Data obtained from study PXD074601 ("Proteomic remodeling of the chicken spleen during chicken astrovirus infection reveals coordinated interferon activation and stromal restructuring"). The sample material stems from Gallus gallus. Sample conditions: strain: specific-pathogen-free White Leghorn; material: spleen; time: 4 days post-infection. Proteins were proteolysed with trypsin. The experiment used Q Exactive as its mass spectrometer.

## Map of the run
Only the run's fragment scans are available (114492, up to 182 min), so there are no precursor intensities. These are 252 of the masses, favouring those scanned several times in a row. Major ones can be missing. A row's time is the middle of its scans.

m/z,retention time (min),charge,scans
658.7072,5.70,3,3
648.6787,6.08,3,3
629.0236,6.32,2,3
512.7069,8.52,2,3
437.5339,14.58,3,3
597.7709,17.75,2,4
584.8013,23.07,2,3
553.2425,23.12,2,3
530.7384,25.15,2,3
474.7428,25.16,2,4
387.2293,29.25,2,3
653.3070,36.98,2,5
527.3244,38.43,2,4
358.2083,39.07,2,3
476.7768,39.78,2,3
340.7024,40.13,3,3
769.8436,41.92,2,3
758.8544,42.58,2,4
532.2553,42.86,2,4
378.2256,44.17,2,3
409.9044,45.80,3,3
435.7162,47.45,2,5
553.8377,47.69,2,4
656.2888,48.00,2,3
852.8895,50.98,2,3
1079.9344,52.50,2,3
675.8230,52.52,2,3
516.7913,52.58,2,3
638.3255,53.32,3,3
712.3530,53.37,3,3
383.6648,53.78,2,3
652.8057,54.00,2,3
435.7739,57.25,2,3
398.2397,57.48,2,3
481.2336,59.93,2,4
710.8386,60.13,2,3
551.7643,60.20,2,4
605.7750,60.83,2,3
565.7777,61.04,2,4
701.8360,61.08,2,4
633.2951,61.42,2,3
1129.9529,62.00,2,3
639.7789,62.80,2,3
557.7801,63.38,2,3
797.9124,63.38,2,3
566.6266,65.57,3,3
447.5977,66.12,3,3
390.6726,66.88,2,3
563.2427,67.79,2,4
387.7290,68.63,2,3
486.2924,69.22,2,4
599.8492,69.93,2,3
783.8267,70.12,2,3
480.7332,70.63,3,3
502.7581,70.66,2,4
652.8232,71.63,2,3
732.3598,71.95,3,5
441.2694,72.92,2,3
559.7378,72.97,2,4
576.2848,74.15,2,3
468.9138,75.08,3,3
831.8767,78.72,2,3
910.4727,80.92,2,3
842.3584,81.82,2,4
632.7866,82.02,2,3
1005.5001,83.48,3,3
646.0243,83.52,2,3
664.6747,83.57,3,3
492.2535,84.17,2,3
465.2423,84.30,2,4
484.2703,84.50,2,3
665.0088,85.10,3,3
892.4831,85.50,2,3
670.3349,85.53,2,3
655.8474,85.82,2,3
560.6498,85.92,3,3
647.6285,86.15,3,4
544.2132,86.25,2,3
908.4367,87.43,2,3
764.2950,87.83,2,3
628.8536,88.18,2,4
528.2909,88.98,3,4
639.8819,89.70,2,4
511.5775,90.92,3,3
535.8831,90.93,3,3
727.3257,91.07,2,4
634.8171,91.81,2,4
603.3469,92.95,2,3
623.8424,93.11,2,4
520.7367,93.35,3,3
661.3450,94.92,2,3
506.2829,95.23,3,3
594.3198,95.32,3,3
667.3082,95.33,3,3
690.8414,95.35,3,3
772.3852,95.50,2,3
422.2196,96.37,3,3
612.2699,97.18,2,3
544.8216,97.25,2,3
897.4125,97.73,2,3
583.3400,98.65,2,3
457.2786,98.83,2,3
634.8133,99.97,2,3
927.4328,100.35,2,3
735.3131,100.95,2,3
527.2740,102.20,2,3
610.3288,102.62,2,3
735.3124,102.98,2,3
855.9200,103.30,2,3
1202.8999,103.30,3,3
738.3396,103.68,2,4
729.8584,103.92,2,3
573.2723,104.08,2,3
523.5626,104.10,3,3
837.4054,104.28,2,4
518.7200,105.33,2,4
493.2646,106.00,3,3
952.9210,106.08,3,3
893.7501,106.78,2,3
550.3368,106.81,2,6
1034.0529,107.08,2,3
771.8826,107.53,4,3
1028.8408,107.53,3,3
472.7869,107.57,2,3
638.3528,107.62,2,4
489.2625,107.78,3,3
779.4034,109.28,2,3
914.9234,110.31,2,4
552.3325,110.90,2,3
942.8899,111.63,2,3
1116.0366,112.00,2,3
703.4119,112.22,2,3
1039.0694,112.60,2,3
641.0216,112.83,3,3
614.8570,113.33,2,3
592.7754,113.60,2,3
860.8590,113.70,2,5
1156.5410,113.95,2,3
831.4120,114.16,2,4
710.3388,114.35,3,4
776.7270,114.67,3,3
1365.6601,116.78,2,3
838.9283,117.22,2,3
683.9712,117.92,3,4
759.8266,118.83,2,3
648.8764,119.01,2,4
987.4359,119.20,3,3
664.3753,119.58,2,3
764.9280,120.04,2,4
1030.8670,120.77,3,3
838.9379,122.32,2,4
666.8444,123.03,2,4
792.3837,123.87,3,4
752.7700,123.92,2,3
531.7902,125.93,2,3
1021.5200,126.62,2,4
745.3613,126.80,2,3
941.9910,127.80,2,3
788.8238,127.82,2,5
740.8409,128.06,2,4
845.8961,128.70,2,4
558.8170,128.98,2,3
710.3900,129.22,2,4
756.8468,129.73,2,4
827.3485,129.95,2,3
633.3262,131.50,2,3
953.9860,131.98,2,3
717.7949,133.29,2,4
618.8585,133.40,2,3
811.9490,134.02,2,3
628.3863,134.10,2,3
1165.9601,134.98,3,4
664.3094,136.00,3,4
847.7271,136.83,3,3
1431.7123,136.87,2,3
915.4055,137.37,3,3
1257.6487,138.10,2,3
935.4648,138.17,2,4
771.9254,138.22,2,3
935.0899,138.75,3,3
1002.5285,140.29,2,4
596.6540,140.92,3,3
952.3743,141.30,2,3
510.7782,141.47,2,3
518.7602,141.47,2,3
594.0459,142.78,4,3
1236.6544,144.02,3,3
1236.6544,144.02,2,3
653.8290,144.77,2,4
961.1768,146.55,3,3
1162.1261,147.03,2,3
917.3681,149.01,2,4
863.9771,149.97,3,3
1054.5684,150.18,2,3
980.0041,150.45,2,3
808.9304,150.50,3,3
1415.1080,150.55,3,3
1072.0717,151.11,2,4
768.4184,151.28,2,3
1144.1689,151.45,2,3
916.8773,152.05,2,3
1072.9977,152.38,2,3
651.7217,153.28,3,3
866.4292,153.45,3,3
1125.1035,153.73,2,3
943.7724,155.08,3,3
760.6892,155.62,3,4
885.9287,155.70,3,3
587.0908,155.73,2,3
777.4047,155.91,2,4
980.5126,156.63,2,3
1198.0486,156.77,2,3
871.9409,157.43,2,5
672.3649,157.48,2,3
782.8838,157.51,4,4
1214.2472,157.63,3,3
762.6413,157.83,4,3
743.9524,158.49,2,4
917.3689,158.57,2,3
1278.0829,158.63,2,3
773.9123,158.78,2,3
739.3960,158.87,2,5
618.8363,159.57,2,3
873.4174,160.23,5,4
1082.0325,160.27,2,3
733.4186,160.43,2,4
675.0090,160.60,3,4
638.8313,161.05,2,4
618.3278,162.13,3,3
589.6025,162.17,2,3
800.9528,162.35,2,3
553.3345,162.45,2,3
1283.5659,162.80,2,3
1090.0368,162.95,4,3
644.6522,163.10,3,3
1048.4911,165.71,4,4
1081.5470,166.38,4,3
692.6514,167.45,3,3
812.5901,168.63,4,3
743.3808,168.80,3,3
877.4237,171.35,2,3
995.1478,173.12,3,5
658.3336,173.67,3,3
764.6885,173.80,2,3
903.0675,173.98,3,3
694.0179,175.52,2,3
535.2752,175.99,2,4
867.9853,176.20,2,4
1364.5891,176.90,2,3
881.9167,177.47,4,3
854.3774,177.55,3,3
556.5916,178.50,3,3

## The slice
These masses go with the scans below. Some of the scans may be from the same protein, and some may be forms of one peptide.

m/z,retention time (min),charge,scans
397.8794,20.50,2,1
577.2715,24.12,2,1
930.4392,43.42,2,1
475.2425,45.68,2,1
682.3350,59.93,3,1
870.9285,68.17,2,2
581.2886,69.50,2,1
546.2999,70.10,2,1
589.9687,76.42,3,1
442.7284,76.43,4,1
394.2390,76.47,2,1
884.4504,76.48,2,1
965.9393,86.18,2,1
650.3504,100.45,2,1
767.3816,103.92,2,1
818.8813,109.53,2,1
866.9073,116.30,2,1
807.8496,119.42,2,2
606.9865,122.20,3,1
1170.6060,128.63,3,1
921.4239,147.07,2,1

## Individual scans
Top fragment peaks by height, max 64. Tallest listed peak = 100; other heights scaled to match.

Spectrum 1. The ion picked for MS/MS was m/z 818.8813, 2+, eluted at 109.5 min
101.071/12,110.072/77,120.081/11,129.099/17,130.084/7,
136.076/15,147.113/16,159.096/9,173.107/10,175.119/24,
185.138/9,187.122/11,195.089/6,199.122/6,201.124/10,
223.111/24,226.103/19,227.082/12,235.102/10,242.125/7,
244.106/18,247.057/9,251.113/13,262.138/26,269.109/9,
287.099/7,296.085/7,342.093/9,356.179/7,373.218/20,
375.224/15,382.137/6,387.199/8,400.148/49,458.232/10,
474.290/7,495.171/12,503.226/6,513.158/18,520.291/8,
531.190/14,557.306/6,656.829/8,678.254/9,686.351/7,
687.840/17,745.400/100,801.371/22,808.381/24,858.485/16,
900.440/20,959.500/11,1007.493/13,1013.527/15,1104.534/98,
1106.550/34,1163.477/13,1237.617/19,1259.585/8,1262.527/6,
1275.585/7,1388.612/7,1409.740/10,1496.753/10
Assignment: C[Methylthio]LHMFLQDEVIDK
ID confidence: 99%
Source protein: Sorting nexin 3 (SNX3, Q5ZIA3)
Fragment matches:
mz,ion
101.071,imm Q
110.072,imm H
120.081,imm F
147.113,y1
262.138,y2
375.224,y3
382.137,b3-H2O
400.148,b3
474.290,y4
531.190,b4
678.254,b5
687.840,y11^2+
959.500,y8
1163.477,b9
1237.617,y10
1262.527,b10

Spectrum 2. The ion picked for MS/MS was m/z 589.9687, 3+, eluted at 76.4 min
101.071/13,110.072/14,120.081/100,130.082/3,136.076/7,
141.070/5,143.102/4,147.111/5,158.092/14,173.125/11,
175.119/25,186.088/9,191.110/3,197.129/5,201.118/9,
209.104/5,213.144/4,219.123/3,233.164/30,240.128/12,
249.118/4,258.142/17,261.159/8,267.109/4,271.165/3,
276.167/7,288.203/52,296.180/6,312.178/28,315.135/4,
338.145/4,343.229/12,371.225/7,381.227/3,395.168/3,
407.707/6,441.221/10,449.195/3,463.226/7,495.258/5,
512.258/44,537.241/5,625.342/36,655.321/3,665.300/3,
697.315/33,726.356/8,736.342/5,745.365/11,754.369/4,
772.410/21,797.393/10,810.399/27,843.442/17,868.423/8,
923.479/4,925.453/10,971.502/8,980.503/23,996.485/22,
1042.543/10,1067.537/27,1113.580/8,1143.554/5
Assignment: FLQEHAAQAFLAEHR
ID confidence: 99%
Source protein: peptidylprolyl isomerase (FKBP25, Q90ZK7)
Fragment matches:
mz,ion
101.071,imm Q
110.072,imm H
120.081,imm F
158.092,y1-NH3
175.119,y1
209.104,HA internal
233.164,a2
261.159,b2
267.109,EH internal
312.178,y2
338.145,EHA internal
395.168,QEH internal
441.221,y3
463.226,b8^2+
512.258,y4
625.342,y5
655.321,b5
726.356,b6
745.365,y13-H2O^2+
754.369,y13^2+
772.410,y6
797.393,b7
843.442,y7
925.453,b8
971.502,y8
996.485,b9
1042.543,y9
1113.580,y10
1143.554,b10
Another precursor seems to contribute: ISGLIYEETR (2+, m/z 590.81): y2 276.167, y5 697.315, y6 810.399, y7 923.479, y8 980.503, y9 1067.537

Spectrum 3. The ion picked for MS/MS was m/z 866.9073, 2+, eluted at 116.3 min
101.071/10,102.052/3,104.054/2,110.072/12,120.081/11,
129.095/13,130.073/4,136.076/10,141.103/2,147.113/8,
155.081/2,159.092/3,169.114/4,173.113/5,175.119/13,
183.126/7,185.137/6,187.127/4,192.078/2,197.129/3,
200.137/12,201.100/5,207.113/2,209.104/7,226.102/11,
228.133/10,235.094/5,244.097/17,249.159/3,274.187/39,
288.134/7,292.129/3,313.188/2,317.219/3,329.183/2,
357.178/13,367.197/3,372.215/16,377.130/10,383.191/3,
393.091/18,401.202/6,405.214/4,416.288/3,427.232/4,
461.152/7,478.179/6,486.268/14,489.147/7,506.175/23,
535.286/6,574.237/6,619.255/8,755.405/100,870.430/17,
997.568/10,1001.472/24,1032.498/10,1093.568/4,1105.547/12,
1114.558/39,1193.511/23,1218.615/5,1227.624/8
Assignment: IC[Methylthio]NEILMDPTAPDVR
ID confidence: 99%
Source protein: Non-SMC condensin I complex subunit G (NCAPG, A0A1D5PE93)
Fragment matches:
mz,ion
104.054,imm M
175.119,y1
235.094,a2
274.187,y2
357.178,NEI internal
367.197,PTAP internal
377.130,b3
383.191,APDV internal
393.091,C[Methylthio]NE internal
478.179,a4
486.268,y4
489.147,b4-NH3
506.175,b4
619.255,b5
755.405,y7
870.430,y8
1001.472,y9
1114.558,y10

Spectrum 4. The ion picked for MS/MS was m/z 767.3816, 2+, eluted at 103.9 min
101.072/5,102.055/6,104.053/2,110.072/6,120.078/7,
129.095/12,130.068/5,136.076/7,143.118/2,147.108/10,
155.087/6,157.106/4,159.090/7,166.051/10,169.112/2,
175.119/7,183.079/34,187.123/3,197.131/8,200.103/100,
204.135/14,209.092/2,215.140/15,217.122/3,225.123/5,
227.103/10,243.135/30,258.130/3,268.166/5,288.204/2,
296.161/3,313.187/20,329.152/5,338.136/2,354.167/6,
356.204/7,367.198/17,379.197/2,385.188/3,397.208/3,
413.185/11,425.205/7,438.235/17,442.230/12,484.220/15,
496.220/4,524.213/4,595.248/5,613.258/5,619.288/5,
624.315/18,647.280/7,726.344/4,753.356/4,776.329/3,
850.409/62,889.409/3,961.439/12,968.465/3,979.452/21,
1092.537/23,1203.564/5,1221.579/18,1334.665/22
Assignment: AQLEIEPEWAYGK
ID confidence: 99%
Source protein: peptidylprolyl isomerase (FKBP25, Q90ZK7)
Fragment matches:
mz,ion
101.072,imm Q
102.055,imm E
136.076,imm Y
159.090,imm W
183.079,b2-NH3
200.103,b2
204.135,y2
209.092,EP-H2O internal
215.140,LE-CO internal
225.123,LE-H2O internal
227.103,EP internal
243.135,LE internal
296.161,b3-NH3
313.187,b3
367.198,y3
413.185,PEW internal
425.205,b4-NH3
438.235,y4
442.230,b4
484.220,PEWA internal
624.315,y5
647.280,PEWAY internal
753.356,y6
850.409,y7
961.439,y8-H2O
979.452,y8
1092.537,y9
1203.564,y10-H2O
1221.579,y10
1334.665,y11

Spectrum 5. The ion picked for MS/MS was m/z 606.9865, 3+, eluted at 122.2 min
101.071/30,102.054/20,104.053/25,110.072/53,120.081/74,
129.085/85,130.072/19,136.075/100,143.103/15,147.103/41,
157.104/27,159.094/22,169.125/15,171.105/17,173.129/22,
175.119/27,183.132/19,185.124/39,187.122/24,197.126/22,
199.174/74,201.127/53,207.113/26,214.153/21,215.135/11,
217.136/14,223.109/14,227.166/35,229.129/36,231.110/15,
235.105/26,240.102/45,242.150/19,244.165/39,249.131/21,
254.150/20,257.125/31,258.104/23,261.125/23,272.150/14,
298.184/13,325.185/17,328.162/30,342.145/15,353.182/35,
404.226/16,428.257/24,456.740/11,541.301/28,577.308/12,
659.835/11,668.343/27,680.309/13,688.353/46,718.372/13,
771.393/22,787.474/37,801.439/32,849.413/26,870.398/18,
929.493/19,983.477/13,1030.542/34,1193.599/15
Assignment: EQLIAAYTQLFHTQR
ID confidence: 99%
Source protein: peptidylprolyl isomerase (FKBP25, Q90ZK7)
Fragment matches:
mz,ion
101.071,imm Q
102.054,a1
110.072,imm H
120.081,imm F
136.075,imm Y
175.119,y1
240.102,b2-H2O
258.104,b2
353.182,b3-H2O
404.226,y3
456.740,y7-NH3^2+
659.835,y11-NH3^2+
668.343,y11^2+
688.353,y5
771.393,b7-H2O
801.439,y6
929.493,y7
1030.542,y8
1193.599,y9

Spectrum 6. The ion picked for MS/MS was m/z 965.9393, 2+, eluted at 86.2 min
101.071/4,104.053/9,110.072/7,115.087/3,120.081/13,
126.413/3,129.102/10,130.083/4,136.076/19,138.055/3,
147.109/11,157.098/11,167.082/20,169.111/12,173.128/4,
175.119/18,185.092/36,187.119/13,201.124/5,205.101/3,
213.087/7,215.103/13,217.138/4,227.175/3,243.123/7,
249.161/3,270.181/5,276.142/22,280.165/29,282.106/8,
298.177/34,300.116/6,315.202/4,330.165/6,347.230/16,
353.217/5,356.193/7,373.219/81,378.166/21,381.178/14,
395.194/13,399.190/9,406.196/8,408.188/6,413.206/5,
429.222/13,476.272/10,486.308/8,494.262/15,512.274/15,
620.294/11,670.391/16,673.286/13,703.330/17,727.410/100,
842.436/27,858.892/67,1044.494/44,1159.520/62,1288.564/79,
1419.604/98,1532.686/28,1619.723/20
Assignment: VDPSLMEDSDDGPSLPTR
ID confidence: 99%
Source protein: Protein RER1 (RER1, Q5ZHM5)
Fragment matches:
mz,ion
104.053,imm M
157.098,PS-CO internal
167.082,PS-H2O internal
173.128,SL-CO internal
175.119,y1
185.092,PS internal
201.124,SL internal
213.087,DP internal
215.103,b2
280.165,PSL-H2O internal
298.177,PSL internal
356.193,y3-NH3
373.219,y3
381.178,b4-H2O
399.190,b4
413.206,DPSL internal
486.308,y4
494.262,b5-H2O
512.274,b5
670.391,y6
673.286,PSLMED internal
727.410,y7
842.436,y8
858.892,y16^2+
1044.494,y10
1159.520,y11
1288.564,y12
1419.604,y13
1532.686,y14
1619.723,y15

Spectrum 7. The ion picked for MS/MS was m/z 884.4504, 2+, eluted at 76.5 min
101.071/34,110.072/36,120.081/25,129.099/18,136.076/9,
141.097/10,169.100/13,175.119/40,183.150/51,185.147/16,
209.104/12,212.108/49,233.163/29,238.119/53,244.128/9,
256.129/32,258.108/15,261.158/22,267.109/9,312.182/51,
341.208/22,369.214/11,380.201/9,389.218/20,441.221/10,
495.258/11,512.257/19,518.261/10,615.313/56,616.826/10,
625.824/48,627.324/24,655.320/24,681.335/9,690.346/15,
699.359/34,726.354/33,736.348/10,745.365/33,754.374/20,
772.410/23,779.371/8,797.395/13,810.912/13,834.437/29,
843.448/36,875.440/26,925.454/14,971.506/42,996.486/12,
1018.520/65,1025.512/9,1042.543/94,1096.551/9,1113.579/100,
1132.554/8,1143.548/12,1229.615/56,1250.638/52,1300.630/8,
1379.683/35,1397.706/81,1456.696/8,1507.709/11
The same neutral mass as scan 2, in a different charge state and at about the same time. The peaks in common include that scan's y3, y4, y6, y7, y8, y9, y10 and y13^2+.
Assignment: FLQEHAAQAFLAEHR
ID confidence: 99%
Source protein: peptidylprolyl isomerase (FKBP25, Q90ZK7)
Fragment matches:
mz,ion
101.071,imm Q
110.072,imm H
120.081,imm F
175.119,y1
209.104,HA internal
233.163,a2
258.108,QE internal
261.158,b2
267.109,EH internal
389.218,b3
441.221,y3
512.257,y4
518.261,b4
625.824,y11^2+
627.324,a5
655.320,b5
681.335,y12-H2O^2+
690.346,y12^2+
726.354,b6
745.365,y13-H2O^2+
754.374,y13^2+
772.410,y6
797.395,b7
810.912,y14^2+
843.448,y7
875.440,precursor-H2O^2+
925.454,b8
971.506,y8
996.486,b9
1025.512,y9-NH3
1042.543,y9
1096.551,y10-NH3
1113.579,y10
1143.548,b10
1250.638,y11
1379.683,y12

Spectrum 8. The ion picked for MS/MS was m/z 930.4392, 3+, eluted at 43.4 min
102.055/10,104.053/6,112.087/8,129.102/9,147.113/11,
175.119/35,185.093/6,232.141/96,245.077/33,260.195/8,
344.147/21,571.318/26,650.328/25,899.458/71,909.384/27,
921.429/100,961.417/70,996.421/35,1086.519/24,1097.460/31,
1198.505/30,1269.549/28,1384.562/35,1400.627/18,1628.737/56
Assignment: unidentified

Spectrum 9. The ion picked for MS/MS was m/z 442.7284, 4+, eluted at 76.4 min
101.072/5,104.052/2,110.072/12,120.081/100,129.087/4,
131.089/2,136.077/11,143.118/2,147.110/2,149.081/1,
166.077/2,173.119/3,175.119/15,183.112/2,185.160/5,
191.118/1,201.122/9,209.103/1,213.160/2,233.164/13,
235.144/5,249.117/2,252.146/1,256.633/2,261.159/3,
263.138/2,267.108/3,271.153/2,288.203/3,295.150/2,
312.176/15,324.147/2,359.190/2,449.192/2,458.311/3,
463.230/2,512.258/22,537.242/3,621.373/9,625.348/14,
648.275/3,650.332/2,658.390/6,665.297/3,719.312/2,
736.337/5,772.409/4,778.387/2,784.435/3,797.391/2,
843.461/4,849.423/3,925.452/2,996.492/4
Same neutral mass as scan 2, in a different charge state and at about the same time. Recurring here: that scan's b8^2+, b9, y1, y2, y4, y5, y6 and y7.
Assignment: FLQEHAAQAFLAEHR
ID confidence: 99%
Source protein: peptidylprolyl isomerase (FKBP25, Q90ZK7)
Fragment matches:
mz,ion
101.072,imm Q
110.072,imm H
120.081,imm F
175.119,y1
209.103,HA internal
233.164,a2
256.633,y4^2+
261.159,b2
267.108,EH internal
295.150,y2-NH3
312.176,y2
463.230,b8^2+
512.258,y4
625.348,y5
772.409,y6
797.391,b7
843.461,y7
925.452,b8
996.492,b9

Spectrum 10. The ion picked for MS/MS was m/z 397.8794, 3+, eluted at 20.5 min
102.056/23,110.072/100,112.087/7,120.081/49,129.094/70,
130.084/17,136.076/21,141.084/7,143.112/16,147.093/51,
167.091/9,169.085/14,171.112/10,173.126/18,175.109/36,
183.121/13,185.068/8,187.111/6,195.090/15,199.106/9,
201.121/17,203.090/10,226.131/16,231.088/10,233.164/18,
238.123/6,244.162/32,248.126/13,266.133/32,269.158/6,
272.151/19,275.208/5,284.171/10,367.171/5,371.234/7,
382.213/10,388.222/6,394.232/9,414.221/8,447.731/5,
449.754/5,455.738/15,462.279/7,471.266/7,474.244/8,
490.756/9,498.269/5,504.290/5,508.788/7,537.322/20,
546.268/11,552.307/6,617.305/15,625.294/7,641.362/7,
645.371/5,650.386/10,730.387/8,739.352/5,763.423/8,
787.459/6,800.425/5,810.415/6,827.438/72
Assignment: VAGHPLAQNER
ID confidence: 99%
Source protein: Sorting nexin 3 (SNX3, Q5ZIA3)
Fragment matches:
mz,ion
102.056,imm E
110.072,imm H
112.087,imm R-NH3
171.112,b2
414.221,y7^2+
474.244,y8-NH3^2+
546.268,y4
617.305,y5
730.387,y6
810.415,y7-NH3
827.438,y7

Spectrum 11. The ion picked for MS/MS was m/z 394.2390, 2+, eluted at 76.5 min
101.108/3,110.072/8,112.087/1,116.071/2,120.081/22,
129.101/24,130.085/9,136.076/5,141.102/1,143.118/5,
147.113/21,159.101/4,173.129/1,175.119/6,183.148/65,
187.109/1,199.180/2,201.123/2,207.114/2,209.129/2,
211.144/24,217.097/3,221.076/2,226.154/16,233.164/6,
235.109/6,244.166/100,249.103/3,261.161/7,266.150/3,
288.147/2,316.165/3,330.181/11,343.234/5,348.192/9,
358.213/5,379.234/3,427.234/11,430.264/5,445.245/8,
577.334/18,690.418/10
Assignment: PLFSVPK
ID confidence: 99%
Source protein: Catechol-O-methyltransferase domain containing 1 (COMTD1, A0A8V0ZMG3)
Fragment matches:
mz,ion
101.108,imm K
120.081,imm F
129.101,y1-H2O
130.085,y1-NH3
147.113,y1
183.148,a2
187.109,SV internal
207.114,FS-CO internal
211.144,b2
217.097,FS-H2O internal
226.154,y2-H2O
233.164,LF-CO internal
235.109,FS internal
244.166,y2
261.161,LF internal
330.181,LFS-H2O internal
343.234,y3
348.192,LFS internal
358.213,b3
427.234,b4-H2O
430.264,y4
445.245,b4
577.334,y5
690.418,y6

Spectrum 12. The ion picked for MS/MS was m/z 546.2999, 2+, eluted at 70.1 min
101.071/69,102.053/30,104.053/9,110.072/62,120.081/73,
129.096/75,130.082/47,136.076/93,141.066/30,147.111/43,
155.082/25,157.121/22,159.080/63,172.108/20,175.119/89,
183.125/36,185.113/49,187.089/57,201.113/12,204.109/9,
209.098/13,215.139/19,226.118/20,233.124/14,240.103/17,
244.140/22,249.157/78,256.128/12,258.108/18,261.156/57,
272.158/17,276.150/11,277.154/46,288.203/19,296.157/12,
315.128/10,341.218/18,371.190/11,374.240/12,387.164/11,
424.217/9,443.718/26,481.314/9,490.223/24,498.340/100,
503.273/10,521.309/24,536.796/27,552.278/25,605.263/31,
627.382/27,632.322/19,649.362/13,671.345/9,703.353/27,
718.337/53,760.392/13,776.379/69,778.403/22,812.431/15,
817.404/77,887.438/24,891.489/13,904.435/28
Assignment: QALEQFINK isolated at M+1
ID confidence: 99%
Source protein: Sorting nexin 3 (SNX3, Q5ZIA3)
Fragment matches:
mz,ion
101.071,a1
120.081,imm F
147.111,y1
172.108,a2
261.156,y2
296.157,b3-NH3
371.190,LEQ internal
374.240,y3
424.217,b4-H2O
521.309,y4
536.796,precursor-H2O^2+
552.278,b5-H2O
649.362,y5
760.392,y6-H2O
778.403,y6
812.431,b7-H2O
891.489,y7

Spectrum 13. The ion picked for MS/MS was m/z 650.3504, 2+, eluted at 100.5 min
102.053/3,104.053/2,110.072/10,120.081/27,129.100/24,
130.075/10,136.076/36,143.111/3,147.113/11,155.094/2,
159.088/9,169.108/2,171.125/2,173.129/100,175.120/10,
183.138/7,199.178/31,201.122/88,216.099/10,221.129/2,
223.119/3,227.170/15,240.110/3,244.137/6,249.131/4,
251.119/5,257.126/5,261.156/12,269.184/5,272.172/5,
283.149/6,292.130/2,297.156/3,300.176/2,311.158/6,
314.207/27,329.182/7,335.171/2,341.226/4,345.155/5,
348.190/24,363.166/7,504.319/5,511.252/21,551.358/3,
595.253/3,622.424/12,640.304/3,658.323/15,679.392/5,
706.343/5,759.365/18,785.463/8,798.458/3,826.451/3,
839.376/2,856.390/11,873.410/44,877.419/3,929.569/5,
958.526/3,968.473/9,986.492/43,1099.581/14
Assignment: LSLLTFEPDHK
ID confidence: 30%
Runners-up: LSLTLFEPDHK (30%)
The order of two neighbouring residues is in doubt.
Fragment matches for the first candidate:
mz,ion
110.072,imm H
120.081,imm F
147.113,y1
173.129,a2
201.122,b2
314.207,b3
856.390,y7-NH3
873.410,y7
968.473,y8-H2O
986.492,y8
1099.581,y9

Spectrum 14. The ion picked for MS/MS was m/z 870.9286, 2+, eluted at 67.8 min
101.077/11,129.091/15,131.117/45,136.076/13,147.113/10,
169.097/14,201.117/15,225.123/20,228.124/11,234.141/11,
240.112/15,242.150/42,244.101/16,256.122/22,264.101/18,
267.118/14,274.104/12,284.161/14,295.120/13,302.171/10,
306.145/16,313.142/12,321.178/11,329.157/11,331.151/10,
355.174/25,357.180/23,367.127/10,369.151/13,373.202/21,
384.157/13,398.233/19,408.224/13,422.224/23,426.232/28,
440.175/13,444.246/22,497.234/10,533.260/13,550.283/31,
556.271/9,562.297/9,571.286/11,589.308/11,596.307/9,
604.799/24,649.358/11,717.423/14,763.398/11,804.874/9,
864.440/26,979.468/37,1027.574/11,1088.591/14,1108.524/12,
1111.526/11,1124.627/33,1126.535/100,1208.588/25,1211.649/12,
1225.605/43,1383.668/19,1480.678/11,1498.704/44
Assignment: LQDGTVFDTNVQTSSK isolated at M+1
ID confidence: 99%
Source protein: peptidylprolyl isomerase (FKBP25, Q90ZK7)
Fragment matches:
mz,ion
147.113,y1
225.123,b2-NH3
234.141,y2
242.150,b2
274.104,DGT internal
321.178,y3
357.180,b3
422.224,y4
497.234,b5-H2O
533.260,y5-NH3
550.283,y5
596.307,b6-H2O
604.799,y11-NH3^2+
649.358,y6
763.398,y7
804.874,y15-H2O^2+
864.440,y8
979.468,y9
1108.524,y10-H2O
1126.535,y10
1208.588,y11-NH3
1225.605,y11
1383.668,y13
1480.678,y14-H2O
1498.704,y14

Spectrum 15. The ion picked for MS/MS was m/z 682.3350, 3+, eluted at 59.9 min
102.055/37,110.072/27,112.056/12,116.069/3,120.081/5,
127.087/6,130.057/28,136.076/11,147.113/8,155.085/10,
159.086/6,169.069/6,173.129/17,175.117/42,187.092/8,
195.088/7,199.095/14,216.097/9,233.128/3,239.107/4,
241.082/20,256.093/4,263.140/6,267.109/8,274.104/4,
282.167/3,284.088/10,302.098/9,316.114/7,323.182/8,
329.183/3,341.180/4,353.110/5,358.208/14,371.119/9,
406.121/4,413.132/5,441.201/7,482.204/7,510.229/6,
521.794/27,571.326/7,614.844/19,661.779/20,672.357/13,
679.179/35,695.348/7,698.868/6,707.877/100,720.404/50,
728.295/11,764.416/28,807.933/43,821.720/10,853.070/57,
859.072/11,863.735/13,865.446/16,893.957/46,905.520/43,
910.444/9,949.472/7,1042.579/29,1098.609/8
Assignment: [Acetyl]-SEGDSIGESVHGKPSVVYR
ID confidence: 99%
Source protein: Protein RER1 (RER1, Q5ZHM5)
Fragment matches:
mz,ion
102.055,a1
110.072,imm H
136.076,imm Y
175.117,y1
195.088,HG internal
241.082,b2-H2O
256.093,GES-H2O internal
263.140,VY internal
274.104,GES internal
284.088,EGD-H2O internal
302.098,EGD internal
316.114,b3
323.182,HGK internal
413.132,b4-H2O
521.794,y9^2+
571.326,y10^2+
614.844,y11^2+
698.868,y13-H2O^2+
707.877,y13^2+
720.404,y6
764.416,y14^2+
807.933,y15^2+
865.446,y16^2+
893.957,y17^2+
905.520,y8
949.472,y18-H2O^2+
1042.579,y9

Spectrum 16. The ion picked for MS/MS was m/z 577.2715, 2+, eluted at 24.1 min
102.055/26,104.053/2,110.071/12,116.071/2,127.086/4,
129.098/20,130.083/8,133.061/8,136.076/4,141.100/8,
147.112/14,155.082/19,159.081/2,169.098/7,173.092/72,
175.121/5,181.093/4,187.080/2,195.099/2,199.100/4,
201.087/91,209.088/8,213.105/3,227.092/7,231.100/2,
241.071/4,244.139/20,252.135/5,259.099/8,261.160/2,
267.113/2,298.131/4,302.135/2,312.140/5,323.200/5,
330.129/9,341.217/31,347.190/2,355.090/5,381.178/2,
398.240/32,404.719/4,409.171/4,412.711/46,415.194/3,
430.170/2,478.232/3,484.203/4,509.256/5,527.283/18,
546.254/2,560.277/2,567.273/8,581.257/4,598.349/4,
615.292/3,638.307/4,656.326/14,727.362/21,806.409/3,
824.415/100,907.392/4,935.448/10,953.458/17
Assignment: AEEPAEEGPPK
ID confidence: 99%
Source protein: peptidylprolyl isomerase (FKBP25, Q90ZK7)
Fragment matches:
mz,ion
102.055,imm E
127.086,GP-CO internal
147.112,y1
155.082,GP internal
169.098,PA internal
173.092,a2
201.087,b2
252.135,GPP internal
302.135,a3
330.129,b3
341.217,y3
381.178,EGPP internal
398.240,y4
409.171,b4-H2O
412.711,y8^2+
484.203,PAEEG internal
527.283,y5
581.257,PAEEGP internal
656.326,y6
727.362,y7
806.409,y8-H2O
824.415,y8
935.448,y9-H2O
953.458,y9

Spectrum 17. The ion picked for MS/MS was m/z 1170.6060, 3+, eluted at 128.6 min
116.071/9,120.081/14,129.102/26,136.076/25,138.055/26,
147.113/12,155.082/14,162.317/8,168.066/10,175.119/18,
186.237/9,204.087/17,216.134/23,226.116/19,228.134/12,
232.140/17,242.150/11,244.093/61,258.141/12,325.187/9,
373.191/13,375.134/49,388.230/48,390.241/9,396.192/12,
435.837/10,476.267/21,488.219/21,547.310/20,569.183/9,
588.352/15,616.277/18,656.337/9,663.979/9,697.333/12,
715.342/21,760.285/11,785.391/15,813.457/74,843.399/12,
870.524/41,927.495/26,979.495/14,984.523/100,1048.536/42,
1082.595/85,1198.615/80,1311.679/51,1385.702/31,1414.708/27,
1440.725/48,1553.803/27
Assignment: LISKPQNLNDAYGPPSNFLEIDVGNPQTVGVGR
ID confidence: 90%
Source protein: Sorting nexin 3 (SNX3, Q5ZIA3)
Fragment matches:
mz,ion
120.081,imm F
136.076,imm Y
155.082,GP internal
175.119,y1
216.134,SK internal
228.134,NL internal
232.140,y2
388.230,y4
588.352,y6
656.337,PPSNFL internal
813.457,y8
927.495,y9
984.523,y10
1048.536,y20^2+
1198.615,y12
1311.679,y13
1414.708,b13
1440.725,y14
1553.803,y15

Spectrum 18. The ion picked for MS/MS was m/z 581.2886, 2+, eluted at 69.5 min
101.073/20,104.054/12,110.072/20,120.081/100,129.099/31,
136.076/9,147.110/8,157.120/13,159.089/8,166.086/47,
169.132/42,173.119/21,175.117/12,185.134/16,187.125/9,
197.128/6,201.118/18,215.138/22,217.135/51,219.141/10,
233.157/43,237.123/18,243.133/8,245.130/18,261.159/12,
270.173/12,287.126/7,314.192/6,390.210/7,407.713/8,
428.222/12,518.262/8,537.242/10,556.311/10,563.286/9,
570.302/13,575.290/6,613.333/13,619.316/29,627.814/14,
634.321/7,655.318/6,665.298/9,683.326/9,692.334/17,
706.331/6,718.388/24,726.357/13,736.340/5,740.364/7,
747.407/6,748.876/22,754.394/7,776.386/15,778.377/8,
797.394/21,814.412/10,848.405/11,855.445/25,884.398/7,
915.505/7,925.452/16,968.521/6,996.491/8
Compared with scan 2, this peptide measures about 606.32 Da lighter. Shared peaks include scan 2's b2, b5, b6, b7, b8 and b9. Moved by the same mass: that scan's y6 to 166.086 (y1 here), y7 to 237.123 (y2 here).
Assignment: FLQEHAAQAF
ID confidence: 99%
Source protein: peptidylprolyl isomerase (FKBP25, Q90ZK7)
Fragment matches:
mz,ion
110.072,imm H
120.081,imm F
166.086,y1
237.123,y2
261.159,b2
518.262,b4
655.318,b5
726.357,b6
797.394,b7
884.398,y8-NH3
925.452,b8
996.491,b9

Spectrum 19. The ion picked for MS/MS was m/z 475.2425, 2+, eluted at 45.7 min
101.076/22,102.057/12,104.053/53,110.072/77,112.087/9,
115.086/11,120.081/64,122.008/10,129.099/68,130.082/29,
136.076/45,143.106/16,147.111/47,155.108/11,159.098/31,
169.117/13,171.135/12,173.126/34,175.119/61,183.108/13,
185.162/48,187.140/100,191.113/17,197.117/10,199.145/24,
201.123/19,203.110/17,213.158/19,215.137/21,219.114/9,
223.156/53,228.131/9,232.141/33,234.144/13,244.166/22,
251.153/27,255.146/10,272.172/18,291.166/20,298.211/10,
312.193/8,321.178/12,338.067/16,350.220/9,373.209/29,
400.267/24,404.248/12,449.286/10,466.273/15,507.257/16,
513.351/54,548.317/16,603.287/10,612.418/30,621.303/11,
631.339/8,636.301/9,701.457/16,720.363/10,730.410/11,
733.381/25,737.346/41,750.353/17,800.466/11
Assignment: C[Methylthio]GMVLKPR
ID confidence: 99%
Source protein: Catechol-O-methyltransferase domain containing 1 (COMTD1, A0A8V0ZMG3)
Fragment matches:
mz,ion
104.053,imm M
112.087,imm R-NH3
122.008,a1
175.119,y1
255.146,y2-NH3
272.172,y2
338.067,b3
400.267,y3
513.351,y4
612.418,y5

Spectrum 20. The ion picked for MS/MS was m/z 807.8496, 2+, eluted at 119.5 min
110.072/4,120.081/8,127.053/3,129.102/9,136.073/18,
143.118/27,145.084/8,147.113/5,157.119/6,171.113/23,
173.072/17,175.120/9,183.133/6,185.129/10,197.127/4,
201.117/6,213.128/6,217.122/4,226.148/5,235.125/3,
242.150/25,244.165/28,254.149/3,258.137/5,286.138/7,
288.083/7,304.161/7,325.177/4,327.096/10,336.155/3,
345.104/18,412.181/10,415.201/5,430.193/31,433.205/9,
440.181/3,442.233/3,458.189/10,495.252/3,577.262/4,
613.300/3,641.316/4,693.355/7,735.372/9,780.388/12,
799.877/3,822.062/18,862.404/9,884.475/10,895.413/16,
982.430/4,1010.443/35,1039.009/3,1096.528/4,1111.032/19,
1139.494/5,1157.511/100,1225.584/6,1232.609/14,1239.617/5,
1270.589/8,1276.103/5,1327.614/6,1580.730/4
Assignment: GDDGIFDDSFIEER
ID confidence: 99%
Source protein: Sorting nexin 3 (SNX3, Q5ZIA3)
Fragment matches:
mz,ion
120.081,imm F
143.118,GI-CO internal
171.113,GI internal
175.120,y1
286.138,DGI internal
288.083,b3
304.161,y2
327.096,b4-H2O
345.104,b4
430.193,a5
433.205,y3
440.181,b5-H2O
458.189,b5
693.355,y5
780.388,y6
895.413,y7
1010.443,y8
1139.494,y9-H2O
1157.511,y9
1270.589,y10
1327.614,y11

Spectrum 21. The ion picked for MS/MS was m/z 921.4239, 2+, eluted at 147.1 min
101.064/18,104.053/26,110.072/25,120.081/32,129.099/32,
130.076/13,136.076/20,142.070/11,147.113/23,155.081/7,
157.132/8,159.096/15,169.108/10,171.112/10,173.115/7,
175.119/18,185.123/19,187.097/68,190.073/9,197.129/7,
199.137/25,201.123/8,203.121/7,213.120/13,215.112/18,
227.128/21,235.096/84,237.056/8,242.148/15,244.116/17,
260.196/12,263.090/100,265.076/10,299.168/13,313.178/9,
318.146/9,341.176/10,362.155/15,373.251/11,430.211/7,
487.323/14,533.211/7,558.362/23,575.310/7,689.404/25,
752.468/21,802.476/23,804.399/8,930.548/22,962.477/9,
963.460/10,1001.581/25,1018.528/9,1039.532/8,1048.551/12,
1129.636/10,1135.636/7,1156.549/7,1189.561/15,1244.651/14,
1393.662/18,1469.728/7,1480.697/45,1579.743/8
Assignment: MMVSC[Methylthio]DQAQLMANLIK
ID confidence: 99%
Source protein: Catechol-O-methyltransferase domain containing 1 (COMTD1, A0A8V0ZMG3)
Fragment matches:
mz,ion
104.053,imm M
147.113,y1
235.096,a2
242.148,QL internal
260.196,y2
263.090,b2
299.168,ANL internal
318.146,MVS internal
362.155,b3
430.211,LMAN internal
487.323,y4
558.362,y5
689.404,y6
802.476,y7
930.548,y8
1001.581,y9
1129.636,y10
1244.651,y11
1393.662,y12
1480.697,y13
1579.743,y14

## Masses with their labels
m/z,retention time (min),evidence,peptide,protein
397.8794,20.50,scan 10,VAGHPLAQNER,SNX3
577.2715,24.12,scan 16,AEEPAEEGPPK,FKBP25
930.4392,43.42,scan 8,unknown,-
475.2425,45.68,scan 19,C[Methylthio]GMVLKPR,COMTD1
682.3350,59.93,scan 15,[Acetyl]-SEGDSIGESVHGKPSVVYR,RER1
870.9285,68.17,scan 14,LQDGTVFDTNVQTSSK isolated at M+1,FKBP25
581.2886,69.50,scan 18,FLQEHAAQAF,FKBP25
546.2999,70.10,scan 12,QALEQFINK isolated at M+1,SNX3
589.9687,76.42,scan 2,FLQEHAAQAFLAEHR,FKBP25
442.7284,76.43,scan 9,FLQEHAAQAFLAEHR,FKBP25
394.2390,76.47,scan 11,PLFSVPK,COMTD1
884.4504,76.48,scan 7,FLQEHAAQAFLAEHR,FKBP25
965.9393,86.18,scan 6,VDPSLMEDSDDGPSLPTR,RER1
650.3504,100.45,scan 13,LSLLTFEPDHK (only a guess),-
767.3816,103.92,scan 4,AQLEIEPEWAYGK,FKBP25
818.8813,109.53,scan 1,C[Methylthio]LHMFLQDEVIDK,SNX3
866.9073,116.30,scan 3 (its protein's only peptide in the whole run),IC[Methylthio]NEILMDPTAPDVR,NCAPG (rests on one peptide)
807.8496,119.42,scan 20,GDDGIFDDSFIEER,SNX3
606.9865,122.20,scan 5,EQLIAAYTQLFHTQR,FKBP25
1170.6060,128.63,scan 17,LISKPQNLNDAYGPPSNFLEIDVGNPQTVGVGR,SNX3
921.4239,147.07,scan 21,MMVSC[Methylthio]DQAQLMANLIK,COMTD1

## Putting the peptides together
- Scans 1, 10, 12, 17 and 20: 5 peptides of Sorting nexin 3 (SNX3, Q5ZIA3). These scans cover residues 11-43, 105-118 and 120-152 of its 162 residues.
- Scans 2, 4, 5, 7, 9, 14, 16 and 18: 6 peptides of peptidylprolyl isomerase (FKBP25, Q90ZK7). These scans cover residues 29-43, 58-72, 103-113, 142-157 and 191-203 of its 227 residues.
- Scans 6 and 15: 2 peptides of Protein RER1 (RER1, Q5ZHM5). These scans cover residues 2-20 and 87-104 of its 196 residues.
- Scans 11, 19 and 21: 3 peptides of Catechol-O-methyltransferase domain containing 1 (COMTD1, A0A8V0ZMG3). These scans cover residues 89-95, 169-184 and 301-308 of its 347 residues.